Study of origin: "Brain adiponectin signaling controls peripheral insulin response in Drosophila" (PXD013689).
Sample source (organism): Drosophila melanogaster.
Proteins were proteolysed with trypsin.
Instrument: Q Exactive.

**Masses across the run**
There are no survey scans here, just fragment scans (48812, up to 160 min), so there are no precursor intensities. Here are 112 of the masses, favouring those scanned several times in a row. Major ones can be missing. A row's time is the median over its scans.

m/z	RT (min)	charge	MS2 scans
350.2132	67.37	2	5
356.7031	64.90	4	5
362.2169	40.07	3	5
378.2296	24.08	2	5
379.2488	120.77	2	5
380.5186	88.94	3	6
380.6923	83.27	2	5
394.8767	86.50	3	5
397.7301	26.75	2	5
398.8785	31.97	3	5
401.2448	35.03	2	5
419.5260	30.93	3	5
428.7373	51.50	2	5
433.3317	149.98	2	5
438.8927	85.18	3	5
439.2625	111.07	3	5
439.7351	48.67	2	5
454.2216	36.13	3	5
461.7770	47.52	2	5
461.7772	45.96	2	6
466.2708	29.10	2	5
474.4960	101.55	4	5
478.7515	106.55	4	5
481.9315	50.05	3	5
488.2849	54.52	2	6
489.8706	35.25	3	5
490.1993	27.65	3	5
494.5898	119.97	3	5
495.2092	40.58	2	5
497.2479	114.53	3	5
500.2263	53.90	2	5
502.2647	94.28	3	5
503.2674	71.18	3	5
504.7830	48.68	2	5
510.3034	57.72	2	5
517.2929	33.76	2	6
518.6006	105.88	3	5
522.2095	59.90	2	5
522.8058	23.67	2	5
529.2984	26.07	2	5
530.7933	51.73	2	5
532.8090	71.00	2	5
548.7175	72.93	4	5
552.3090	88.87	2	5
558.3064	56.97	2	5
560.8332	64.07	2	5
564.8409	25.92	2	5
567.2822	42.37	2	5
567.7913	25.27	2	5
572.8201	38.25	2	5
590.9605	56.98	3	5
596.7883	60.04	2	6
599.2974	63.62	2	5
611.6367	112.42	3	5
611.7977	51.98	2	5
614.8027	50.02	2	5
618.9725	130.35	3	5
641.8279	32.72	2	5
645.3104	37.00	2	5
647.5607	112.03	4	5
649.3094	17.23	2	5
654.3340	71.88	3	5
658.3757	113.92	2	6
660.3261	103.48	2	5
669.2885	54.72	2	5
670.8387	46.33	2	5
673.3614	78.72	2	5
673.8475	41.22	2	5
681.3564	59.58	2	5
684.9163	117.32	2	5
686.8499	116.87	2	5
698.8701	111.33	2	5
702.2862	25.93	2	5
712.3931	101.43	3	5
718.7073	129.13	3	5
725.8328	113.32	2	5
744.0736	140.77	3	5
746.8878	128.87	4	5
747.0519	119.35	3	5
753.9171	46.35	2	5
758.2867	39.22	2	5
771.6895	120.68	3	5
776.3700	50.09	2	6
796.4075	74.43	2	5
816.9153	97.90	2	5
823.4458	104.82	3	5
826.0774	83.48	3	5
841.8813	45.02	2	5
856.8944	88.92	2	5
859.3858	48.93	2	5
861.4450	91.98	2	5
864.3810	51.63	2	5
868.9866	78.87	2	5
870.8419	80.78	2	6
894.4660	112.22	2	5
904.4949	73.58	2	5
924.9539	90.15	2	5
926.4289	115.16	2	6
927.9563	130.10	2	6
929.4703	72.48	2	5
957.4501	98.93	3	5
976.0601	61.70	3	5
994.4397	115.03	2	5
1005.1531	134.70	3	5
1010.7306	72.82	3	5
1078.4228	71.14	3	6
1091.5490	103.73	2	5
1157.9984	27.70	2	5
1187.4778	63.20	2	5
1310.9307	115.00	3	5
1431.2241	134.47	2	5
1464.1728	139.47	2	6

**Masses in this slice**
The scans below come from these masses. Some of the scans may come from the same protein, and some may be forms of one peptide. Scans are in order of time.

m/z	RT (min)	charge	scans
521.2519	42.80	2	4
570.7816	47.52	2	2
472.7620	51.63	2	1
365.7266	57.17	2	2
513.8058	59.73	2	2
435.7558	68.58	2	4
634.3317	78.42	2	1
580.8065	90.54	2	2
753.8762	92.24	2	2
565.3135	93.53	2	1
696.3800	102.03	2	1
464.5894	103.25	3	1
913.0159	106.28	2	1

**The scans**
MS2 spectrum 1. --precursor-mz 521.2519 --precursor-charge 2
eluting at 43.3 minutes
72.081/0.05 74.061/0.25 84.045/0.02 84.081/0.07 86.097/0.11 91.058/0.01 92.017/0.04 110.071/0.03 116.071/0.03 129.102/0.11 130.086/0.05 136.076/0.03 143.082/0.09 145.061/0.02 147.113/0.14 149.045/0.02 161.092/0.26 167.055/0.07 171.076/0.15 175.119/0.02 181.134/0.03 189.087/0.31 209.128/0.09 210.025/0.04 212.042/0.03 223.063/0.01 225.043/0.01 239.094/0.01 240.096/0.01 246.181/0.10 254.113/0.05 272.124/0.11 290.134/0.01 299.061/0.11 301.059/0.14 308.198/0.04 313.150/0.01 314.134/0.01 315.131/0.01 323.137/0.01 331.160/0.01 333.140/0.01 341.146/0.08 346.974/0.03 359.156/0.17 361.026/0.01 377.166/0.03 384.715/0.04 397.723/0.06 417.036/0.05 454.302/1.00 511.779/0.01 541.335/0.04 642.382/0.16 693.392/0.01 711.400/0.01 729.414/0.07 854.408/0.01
Sequence: no reliable match

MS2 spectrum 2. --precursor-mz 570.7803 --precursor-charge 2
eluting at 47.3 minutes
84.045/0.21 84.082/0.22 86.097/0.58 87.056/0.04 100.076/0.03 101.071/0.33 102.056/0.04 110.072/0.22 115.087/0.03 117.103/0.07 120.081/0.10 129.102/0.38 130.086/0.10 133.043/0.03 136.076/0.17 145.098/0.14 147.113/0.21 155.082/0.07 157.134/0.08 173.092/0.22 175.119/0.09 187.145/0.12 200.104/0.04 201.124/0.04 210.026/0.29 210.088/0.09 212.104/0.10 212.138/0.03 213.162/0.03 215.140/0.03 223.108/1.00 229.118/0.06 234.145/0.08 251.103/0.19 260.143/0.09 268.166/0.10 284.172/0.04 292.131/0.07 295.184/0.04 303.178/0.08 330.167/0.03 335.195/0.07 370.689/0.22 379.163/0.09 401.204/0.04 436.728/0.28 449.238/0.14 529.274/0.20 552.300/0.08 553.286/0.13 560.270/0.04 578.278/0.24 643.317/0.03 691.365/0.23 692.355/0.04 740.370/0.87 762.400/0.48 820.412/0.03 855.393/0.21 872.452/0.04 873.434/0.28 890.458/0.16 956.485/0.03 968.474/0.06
Sequence: SYQALENTSK
How sure: high, 99%
Source protein: Ribosome biogenesis protein NOP53 (CG1785, Q9W3C2)
Assignments: 84.045 -> imm(E-H2O), 84.082 -> imm(K-NH3), 86.097 -> imm(L/I), 87.056 -> imm(N), 101.071 -> imm(Q), 102.056 -> imm(E), 129.102 -> y1-H2O, 130.086 -> y1-NH3, 136.076 -> imm(Y), 147.113 -> y1, 200.104 -> internal QA, 223.108 -> a2, 234.145 -> y2, 251.103 -> b2, 292.131 -> internal YQ, 335.195 -> y3, 379.163 -> b3, 436.728 -> y8-H2O++, 449.238 -> y4, 560.270 -> y5-H2O, 578.278 -> y5, 691.365 -> y6, 762.400 -> y7, 872.452 -> y8-H2O, 873.434 -> y8-NH3, 890.458 -> y8

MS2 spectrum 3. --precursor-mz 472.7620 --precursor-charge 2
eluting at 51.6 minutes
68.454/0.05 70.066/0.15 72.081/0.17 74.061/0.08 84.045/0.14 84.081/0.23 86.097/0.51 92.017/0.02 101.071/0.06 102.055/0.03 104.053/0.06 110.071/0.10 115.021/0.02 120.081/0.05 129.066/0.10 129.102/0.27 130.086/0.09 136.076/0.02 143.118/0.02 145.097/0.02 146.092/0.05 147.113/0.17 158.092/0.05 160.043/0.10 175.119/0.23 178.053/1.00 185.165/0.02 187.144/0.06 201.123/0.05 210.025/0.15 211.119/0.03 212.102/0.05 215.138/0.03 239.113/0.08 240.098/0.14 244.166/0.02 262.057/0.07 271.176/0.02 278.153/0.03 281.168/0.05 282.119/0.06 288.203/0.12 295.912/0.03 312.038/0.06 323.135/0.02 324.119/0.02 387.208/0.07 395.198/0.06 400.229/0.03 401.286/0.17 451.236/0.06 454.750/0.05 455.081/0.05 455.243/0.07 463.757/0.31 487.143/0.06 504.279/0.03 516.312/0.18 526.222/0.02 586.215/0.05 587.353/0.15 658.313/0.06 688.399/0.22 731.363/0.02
Sequence: QQTADLIR
How sure: high, 99%
Source protein: Ribosome biogenesis protein NOP53 (CG1785, Q9W3C2)
Assignments: 74.061 -> imm(T), 84.045 -> imm(Q-NH3), 86.097 -> imm(L/I), 101.071 -> a1, 158.092 -> y1-NH3, 175.119 -> y1, 239.113 -> b2-H2O, 240.098 -> b2-NH3, 271.176 -> y2-NH3, 288.203 -> y2, 401.286 -> y3, 463.757 -> p-H2O++, 516.312 -> y4, 526.222 -> b5-H2O, 587.353 -> y5, 688.399 -> y6

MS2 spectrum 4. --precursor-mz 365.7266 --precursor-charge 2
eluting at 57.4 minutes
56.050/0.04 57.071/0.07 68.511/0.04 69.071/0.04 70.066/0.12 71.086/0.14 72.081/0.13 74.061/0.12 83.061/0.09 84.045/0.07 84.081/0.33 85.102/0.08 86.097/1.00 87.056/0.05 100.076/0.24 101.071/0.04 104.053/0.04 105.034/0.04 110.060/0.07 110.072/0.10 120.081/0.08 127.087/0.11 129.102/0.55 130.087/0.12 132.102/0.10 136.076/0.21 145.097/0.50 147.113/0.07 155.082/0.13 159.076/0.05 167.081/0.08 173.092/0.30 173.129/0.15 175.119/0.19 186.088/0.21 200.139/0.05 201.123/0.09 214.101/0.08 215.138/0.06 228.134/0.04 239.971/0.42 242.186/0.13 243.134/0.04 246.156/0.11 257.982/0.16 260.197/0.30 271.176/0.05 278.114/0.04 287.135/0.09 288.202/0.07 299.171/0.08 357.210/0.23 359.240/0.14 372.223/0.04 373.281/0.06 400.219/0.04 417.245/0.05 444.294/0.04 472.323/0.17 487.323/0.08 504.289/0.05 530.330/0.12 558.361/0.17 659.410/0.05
Sequence: ATANIKI
How sure: high, 99%
Source protein: Ribosome biogenesis protein NOP53 (CG1785, Q9W3C2)
Assignments: 74.061 -> imm(T), 84.081 -> imm(K-NH3), 86.097 -> imm(L/I), 87.056 -> imm(N), 132.102 -> y1, 145.097 -> a2, 155.082 -> b2-H2O, 173.092 -> b2, 242.186 -> y2-H2O, 260.197 -> y2, 287.135 -> internal TAN, 299.171 -> internal ANI, 357.210 -> p-NH3++, 373.281 -> y3, 400.219 -> internal TANI, 487.323 -> y4, 558.361 -> y5, 659.410 -> y6

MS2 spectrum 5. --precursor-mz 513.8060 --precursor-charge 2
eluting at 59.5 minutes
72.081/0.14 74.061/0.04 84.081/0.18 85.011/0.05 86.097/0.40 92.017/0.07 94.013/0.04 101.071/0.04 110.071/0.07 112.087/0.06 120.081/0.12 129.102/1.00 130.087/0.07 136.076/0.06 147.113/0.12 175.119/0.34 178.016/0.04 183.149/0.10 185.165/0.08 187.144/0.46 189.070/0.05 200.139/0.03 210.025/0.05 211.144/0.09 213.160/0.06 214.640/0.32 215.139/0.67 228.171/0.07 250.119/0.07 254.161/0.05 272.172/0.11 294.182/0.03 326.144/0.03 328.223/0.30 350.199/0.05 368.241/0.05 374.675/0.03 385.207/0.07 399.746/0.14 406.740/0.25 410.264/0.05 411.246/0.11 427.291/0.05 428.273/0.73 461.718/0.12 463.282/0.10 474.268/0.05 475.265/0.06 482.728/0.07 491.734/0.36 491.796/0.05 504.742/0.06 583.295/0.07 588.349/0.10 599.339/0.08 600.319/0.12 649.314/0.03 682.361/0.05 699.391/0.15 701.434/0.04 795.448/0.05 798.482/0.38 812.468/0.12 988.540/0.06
Sequence: TLLVGDPRR
How sure: high, 99%
Source protein: Small ribosomal subunit protein uS9 (RpS16, Q9W237)
Assignments: 72.081 -> imm(V), 74.061 -> a1, 86.097 -> imm(L/I), 112.087 -> imm(R-NH3), 175.119 -> y1, 185.165 -> internal LV-CO, 187.144 -> a2, 213.160 -> internal LV, 215.139 -> b2, 254.161 -> internal PR, 328.223 -> b3, 350.199 -> y6++, 385.207 -> internal LVGD, 406.740 -> y7++, 410.264 -> y3-H2O, 411.246 -> y3-NH3, 427.291 -> b4, 428.273 -> y3, 463.282 -> y8++, 583.295 -> y5-NH3, 599.339 -> b6, 600.319 -> y5, 682.361 -> y6-NH3, 699.391 -> y6, 795.448 -> y7-NH3, 812.468 -> y7

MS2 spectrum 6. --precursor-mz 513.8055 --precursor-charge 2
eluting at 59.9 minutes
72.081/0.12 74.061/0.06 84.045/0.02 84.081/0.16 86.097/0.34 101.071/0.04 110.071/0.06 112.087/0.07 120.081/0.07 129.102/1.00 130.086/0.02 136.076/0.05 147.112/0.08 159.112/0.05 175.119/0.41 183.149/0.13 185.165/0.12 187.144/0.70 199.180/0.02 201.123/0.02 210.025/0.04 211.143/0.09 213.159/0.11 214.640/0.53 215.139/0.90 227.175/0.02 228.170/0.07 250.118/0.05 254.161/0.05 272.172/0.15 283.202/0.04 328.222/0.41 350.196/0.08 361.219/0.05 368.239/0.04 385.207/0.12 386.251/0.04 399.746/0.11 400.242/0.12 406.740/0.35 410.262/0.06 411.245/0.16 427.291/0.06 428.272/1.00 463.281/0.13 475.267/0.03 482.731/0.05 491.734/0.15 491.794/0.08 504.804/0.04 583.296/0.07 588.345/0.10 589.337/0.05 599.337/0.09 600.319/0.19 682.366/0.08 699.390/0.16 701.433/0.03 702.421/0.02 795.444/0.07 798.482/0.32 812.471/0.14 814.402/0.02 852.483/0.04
Same precursor as scan 5 and at about the same time. The peaks in common include scan 5's y1, y3, y5, y6, y6++, y7, y7++ and y8++.
Sequence: TLLVGDPRR
How sure: high, 99%
Source protein: Small ribosomal subunit protein uS9 (RpS16, Q9W237)
Assignments: 72.081 -> imm(V), 74.061 -> a1, 86.097 -> imm(L/I), 112.087 -> imm(R-NH3), 175.119 -> y1, 185.165 -> internal LV-CO, 187.144 -> a2, 199.180 -> internal LL-CO, 213.159 -> internal LV, 215.139 -> b2, 227.175 -> internal LL, 254.161 -> internal PR, 328.222 -> b3, 350.196 -> y6++, 385.207 -> internal LVGD, 406.740 -> y7++, 410.262 -> y3-H2O, 411.245 -> y3-NH3, 427.291 -> b4, 428.272 -> y3, 463.281 -> y8++, 504.804 -> p-H2O++, 583.296 -> y5-NH3, 599.337 -> b6, 600.319 -> y5, 682.366 -> y6-NH3, 699.390 -> y6, 795.444 -> y7-NH3, 812.471 -> y7
Further peaks fit a co-eluting peptide: VKPLLNVSR [z=2] - 228.170 -> b2, 361.219 -> y3, 588.345 -> y5, 701.433 -> y6, 798.482 -> y7

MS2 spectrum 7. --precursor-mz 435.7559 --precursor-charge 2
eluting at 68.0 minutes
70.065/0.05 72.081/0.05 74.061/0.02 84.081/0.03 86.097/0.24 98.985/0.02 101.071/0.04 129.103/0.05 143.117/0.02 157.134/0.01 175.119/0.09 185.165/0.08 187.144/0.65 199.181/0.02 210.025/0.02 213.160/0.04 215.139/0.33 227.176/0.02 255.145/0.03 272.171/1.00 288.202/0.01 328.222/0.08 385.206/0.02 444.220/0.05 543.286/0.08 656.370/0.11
Relative to scan 6, this peptide measures about 156.10 Da lighter. Recurring here: that scan's b2, b3 and y1. Moved by the same mass: that scan's y3 to 272.171 (y2 here), y5 to 444.220 (y4 here), y6 to 543.286 (y5 here), y7 to 656.370 (y6 here).
Sequence: TLLVGDPR
How sure: high, 99%
Source protein: Small ribosomal subunit protein uS9 (RpS16, Q9W237)
Assignments: 70.065 -> imm(P), 72.081 -> imm(V), 74.061 -> a1, 86.097 -> imm(L/I), 175.119 -> y1, 185.165 -> internal LV-CO, 187.144 -> a2, 199.181 -> internal LL-CO, 213.160 -> internal LV, 215.139 -> b2, 227.176 -> internal LL, 255.145 -> y2-NH3, 272.171 -> y2, 328.222 -> b3, 385.206 -> internal LVGD, 444.220 -> y4, 543.286 -> y5, 656.370 -> y6

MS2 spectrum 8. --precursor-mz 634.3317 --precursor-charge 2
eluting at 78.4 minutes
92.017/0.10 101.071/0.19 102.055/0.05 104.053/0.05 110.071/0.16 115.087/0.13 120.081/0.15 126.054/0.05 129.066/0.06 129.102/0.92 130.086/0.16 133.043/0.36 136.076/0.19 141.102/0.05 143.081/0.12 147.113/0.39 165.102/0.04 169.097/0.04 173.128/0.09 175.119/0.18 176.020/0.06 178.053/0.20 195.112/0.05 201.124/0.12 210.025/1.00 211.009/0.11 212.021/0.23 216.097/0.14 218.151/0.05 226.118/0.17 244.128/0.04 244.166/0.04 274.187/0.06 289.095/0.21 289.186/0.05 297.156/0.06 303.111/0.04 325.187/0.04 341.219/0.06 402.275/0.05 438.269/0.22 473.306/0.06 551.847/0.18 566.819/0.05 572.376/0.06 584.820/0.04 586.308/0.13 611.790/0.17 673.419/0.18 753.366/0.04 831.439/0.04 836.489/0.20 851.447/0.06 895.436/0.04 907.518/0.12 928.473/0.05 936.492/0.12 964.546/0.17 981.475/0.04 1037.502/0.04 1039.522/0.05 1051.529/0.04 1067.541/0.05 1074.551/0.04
Sequence: AAC(+57.02)GAYTVALAAK via the M+1 peak
How sure: high, 99%
Source protein: Translation initiation factor eIF2B subunit beta (eIF2Bbeta, O76863)
Assignments: 115.087 -> a2, 129.102 -> y1-H2O, 130.086 -> y1-NH3, 133.043 -> imm(C(cam)), 136.076 -> imm(Y), 143.081 -> b2, 147.113 -> y1, 201.124 -> y2-NH3, 218.151 -> y2, 289.095 -> internal AC(+57.02)G, 289.186 -> y3, 303.111 -> b3, 402.275 -> y4, 473.306 -> y5, 572.376 -> y6, 673.419 -> y7, 836.489 -> y8, 907.518 -> y9, 964.546 -> y10

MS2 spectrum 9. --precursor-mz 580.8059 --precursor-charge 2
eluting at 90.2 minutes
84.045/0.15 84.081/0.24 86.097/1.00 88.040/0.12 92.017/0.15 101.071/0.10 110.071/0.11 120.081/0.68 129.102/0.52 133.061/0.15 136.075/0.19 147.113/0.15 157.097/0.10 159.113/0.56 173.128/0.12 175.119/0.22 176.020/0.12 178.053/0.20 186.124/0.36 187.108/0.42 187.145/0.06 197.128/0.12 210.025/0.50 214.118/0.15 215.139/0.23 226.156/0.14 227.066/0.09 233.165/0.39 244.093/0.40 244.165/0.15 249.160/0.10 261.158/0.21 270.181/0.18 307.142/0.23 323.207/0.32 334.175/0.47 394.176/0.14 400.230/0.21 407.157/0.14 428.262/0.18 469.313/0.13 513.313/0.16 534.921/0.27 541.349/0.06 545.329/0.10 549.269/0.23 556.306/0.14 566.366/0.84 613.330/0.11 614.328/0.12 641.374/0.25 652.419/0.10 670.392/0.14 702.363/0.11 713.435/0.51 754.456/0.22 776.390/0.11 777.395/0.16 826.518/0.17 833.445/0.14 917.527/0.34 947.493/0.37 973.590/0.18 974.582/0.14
Sequence: DQYLQLPQR
How sure: fairly high, 90%
Source protein: EG:103B4.3 protein (Mct1, Q9W509)
Assignments: 84.045 -> imm(Q-NH3), 86.097 -> imm(L/I), 88.040 -> a1, 101.071 -> imm(Q), 136.075 -> imm(Y), 175.119 -> y1, 227.066 -> b2-NH3, 244.093 -> b2, 400.230 -> y3, 407.157 -> b3, 513.313 -> y4, 641.374 -> y5, 754.456 -> y6, 917.527 -> y7

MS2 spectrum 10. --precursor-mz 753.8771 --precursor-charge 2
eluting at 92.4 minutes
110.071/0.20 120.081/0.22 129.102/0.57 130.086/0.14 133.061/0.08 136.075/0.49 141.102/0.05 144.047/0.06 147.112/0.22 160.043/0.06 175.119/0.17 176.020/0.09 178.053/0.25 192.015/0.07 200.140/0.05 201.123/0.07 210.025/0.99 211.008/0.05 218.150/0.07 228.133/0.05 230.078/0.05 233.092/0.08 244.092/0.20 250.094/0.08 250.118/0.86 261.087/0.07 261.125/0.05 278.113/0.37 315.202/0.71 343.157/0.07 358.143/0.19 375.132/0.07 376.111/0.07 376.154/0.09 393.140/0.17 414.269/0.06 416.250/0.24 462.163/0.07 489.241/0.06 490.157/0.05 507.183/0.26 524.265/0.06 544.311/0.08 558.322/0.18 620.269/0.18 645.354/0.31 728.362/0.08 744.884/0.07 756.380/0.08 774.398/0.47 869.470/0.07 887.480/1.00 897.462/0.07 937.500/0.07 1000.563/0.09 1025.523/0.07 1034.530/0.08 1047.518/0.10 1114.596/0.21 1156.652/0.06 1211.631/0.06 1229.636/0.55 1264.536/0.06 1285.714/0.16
Sequence: NYDNILETGATPAK
How sure: high, 99%
Source protein: Glycine N-methyltransferase (Gnmt, Q9VG42)
Assignments: 129.102 -> y1-H2O, 130.086 -> y1-NH3, 136.075 -> imm(Y), 147.112 -> y1, 200.140 -> y2-H2O, 201.123 -> y2-NH3, 218.150 -> y2, 228.133 -> internal NI, 230.078 -> internal DN, 250.118 -> a2, 261.087 -> b2-NH3, 278.113 -> b2, 315.202 -> y3, 375.132 -> b3-H2O, 376.111 -> b3-NH3, 393.140 -> b3, 416.250 -> y4, 490.157 -> b4-NH3, 507.183 -> b4, 544.311 -> y6, 620.269 -> b5, 645.354 -> y7, 756.380 -> y8-H2O, 774.398 -> y8, 869.470 -> y9-H2O, 887.480 -> y9, 1000.563 -> y10, 1114.596 -> y11, 1211.631 -> y12-H2O, 1229.636 -> y12

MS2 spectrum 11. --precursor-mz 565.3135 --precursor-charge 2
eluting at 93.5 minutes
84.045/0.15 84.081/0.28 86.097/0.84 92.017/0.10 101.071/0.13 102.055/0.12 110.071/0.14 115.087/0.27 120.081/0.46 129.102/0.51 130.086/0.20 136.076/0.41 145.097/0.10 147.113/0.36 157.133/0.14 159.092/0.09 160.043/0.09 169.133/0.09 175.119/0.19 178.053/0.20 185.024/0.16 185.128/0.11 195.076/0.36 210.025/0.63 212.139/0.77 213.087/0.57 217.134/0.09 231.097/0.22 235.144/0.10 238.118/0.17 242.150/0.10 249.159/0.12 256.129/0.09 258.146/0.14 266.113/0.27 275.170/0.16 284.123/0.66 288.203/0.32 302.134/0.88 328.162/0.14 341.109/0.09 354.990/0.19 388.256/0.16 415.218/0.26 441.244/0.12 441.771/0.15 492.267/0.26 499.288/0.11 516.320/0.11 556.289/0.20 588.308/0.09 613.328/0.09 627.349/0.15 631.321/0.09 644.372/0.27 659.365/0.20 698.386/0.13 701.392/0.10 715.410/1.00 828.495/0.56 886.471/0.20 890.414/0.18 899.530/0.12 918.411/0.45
Sequence: (+42.01)-STALAQQLQK
How sure: high, 99%
Source protein: HEAT repeat-containing protein 1 homolog (Heatr1, Q9VM75)
Assignments: 84.045 -> imm(Q-NH3), 84.081 -> imm(K-NH3), 86.097 -> imm(L/I), 101.071 -> imm(Q), 102.055 -> a1, 129.102 -> y1-H2O, 130.086 -> y1-NH3, 147.113 -> y1, 157.133 -> internal AL-CO, 185.128 -> internal AL, 213.087 -> b2-H2O, 231.097 -> b2, 242.150 -> internal QL, 258.146 -> y2-NH3, 275.170 -> y2, 284.123 -> b3-H2O, 302.134 -> b3, 328.162 -> internal AQQ, 388.256 -> y3, 415.218 -> b4, 441.244 -> internal LAQQ, 499.288 -> y4-NH3, 627.349 -> y5-NH3, 644.372 -> y5, 698.386 -> y6-NH3, 715.410 -> y6, 828.495 -> y7, 899.530 -> y8

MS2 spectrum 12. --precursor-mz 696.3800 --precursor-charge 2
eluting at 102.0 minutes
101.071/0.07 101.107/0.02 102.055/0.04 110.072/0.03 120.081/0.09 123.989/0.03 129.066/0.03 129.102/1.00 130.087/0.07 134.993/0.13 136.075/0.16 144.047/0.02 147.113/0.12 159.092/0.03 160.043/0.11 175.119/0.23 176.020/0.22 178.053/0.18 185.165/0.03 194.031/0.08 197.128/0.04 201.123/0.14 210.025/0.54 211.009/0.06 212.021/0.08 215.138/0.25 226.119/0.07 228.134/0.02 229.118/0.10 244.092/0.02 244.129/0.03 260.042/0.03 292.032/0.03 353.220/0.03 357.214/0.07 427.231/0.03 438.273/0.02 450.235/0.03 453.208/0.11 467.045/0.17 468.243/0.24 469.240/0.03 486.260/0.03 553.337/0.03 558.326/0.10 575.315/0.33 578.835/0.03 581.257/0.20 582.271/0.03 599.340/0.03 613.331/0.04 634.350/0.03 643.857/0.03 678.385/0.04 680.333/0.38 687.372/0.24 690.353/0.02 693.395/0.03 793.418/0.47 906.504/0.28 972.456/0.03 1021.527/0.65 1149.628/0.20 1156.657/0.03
Sequence: EIKDILVQYDR
How sure: high, 99%
Source protein: Small ribosomal subunit protein uS9 (RpS16, Q9W237)
Assignments: 101.071 -> imm(Q), 101.107 -> imm(K), 102.055 -> a1, 136.075 -> imm(Y), 175.119 -> y1, 201.123 -> internal DI-CO, 215.138 -> a2, 228.134 -> internal VQ, 229.118 -> internal DI, 244.129 -> internal KD, 353.220 -> b3-H2O, 357.214 -> internal IKD, 453.208 -> y3, 468.243 -> b4-H2O, 486.260 -> b4, 575.315 -> y9++, 599.340 -> b5, 680.333 -> y5, 687.372 -> p-H2O++, 793.418 -> y6, 906.504 -> y7, 1021.527 -> y8, 1149.628 -> y9

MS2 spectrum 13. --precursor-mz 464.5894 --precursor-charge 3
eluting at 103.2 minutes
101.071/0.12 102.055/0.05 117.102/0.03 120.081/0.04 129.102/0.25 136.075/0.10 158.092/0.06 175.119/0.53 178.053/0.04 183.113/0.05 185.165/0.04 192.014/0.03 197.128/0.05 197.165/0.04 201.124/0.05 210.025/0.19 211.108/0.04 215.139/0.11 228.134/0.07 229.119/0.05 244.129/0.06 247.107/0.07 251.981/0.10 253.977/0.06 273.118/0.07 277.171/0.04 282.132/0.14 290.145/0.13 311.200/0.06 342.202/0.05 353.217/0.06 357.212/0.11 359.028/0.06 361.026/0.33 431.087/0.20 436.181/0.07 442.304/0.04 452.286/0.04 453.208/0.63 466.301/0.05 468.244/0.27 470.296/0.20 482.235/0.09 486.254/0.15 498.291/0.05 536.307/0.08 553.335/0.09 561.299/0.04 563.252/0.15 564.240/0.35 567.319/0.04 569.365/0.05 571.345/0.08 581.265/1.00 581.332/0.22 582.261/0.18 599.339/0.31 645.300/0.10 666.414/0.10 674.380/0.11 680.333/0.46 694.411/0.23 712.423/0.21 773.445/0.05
The same neutral mass as scan 12, at another charge. The peaks in common include scan 12's b4, b5, y1, y3 and y5.
Sequence: EIKDILVQYDR
How sure: high, 99%
Source protein: Small ribosomal subunit protein uS9 (RpS16, Q9W237)
Assignments: 101.071 -> imm(Q), 102.055 -> a1, 136.075 -> imm(Y), 158.092 -> y1-NH3, 175.119 -> y1, 201.124 -> internal DI-CO, 215.139 -> a2, 228.134 -> internal VQ, 229.119 -> internal DI, 244.129 -> internal KD, 273.118 -> y2-NH3, 282.132 -> y4-H2O++, 290.145 -> y2, 342.202 -> internal DIL, 353.217 -> b3-H2O, 357.212 -> internal IKD, 436.181 -> y3-NH3, 453.208 -> y3, 468.244 -> b4-H2O, 470.296 -> internal IKDI, 486.254 -> b4, 563.252 -> y4-H2O, 564.240 -> y4-NH3, 571.345 -> a5, 581.265 -> y4, 581.332 -> b5-H2O, 599.339 -> b5, 680.333 -> y5, 694.411 -> b6-H2O, 712.423 -> b6

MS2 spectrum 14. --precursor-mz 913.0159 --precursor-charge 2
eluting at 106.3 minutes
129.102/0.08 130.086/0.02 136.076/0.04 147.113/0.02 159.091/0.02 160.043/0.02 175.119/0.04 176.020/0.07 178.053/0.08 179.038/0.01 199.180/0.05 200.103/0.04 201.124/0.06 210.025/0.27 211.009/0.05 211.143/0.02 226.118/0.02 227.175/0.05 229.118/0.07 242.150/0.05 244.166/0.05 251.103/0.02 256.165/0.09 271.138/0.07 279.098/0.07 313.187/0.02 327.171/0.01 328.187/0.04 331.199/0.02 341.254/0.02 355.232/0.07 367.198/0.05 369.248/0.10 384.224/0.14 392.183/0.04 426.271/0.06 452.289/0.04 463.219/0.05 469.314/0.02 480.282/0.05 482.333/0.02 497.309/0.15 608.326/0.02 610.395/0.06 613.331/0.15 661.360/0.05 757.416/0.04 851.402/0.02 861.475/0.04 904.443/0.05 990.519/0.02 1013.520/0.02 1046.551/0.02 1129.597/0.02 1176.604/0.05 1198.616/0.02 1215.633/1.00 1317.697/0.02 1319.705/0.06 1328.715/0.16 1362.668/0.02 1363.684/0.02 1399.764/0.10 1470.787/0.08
Sequence: ILQAALPQETVTSNIAR
How sure: high, 99%
Source protein: Translation initiation factor eIF2B subunit beta (eIF2Bbeta, O76863)
Assignments: 175.119 -> y1, 199.180 -> a2, 200.103 -> internal QA, 201.124 -> internal TV, 211.143 -> internal LP, 226.118 -> internal PQ, 227.175 -> b2, 242.150 -> internal LQ, 256.165 -> internal AAL, 271.138 -> internal QAA, 313.187 -> internal LQA, 355.232 -> b3, 384.224 -> internal LQAA, 426.271 -> b4, 469.314 -> a5, 480.282 -> b5-NH3, 497.309 -> b5, 608.326 -> y11++, 610.395 -> b6, 661.360 -> y6, 861.475 -> y8, 990.519 -> y9, 1198.616 -> y11-NH3, 1215.633 -> y11, 1328.715 -> y12, 1399.764 -> y13, 1470.787 -> y14

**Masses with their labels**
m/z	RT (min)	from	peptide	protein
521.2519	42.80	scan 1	unassigned	-
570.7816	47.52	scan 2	SYQALENTSK	CG1785
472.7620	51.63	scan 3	QQTADLIR	CG1785
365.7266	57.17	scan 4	ATANIKI	CG1785
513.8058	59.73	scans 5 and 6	TLLVGDPRR	RpS16
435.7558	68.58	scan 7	TLLVGDPR	RpS16
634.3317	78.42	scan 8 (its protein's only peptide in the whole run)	AAC(+57.02)GAYTVALAAK via the M+1 peak	eIF2Bbeta (rests on one peptide)
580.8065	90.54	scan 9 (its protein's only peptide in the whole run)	DQYLQLPQR	Mct1 (rests on one peptide)
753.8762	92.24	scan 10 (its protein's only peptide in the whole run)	NYDNILETGATPAK	Gnmt (rests on one peptide)
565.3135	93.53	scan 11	(+42.01)-STALAQQLQK	Heatr1
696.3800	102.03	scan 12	EIKDILVQYDR	RpS16
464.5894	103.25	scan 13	EIKDILVQYDR	RpS16
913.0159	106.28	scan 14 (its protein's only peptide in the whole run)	ILQAALPQETVTSNIAR	eIF2Bbeta (rests on one peptide)

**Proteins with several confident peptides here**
- Scans 2, 3 and 4: 3 peptides of Ribosome biogenesis protein NOP53 (CG1785, Q9W3C2). These scans cover residues 84-93, 340-347 and 472-478 of its 478 residues.
- Scans 5, 6, 7, 12 and 13: 3 peptides of Small ribosomal subunit protein uS9 (RpS16, Q9W237). These scans cover residues 109-128 of its 148 residues.
- Scans 8 and 14: 2 peptides of Translation initiation factor eIF2B subunit beta (eIF2Bbeta, O76863). These scans cover residues 60-76 and 249-261 of its 352 residues.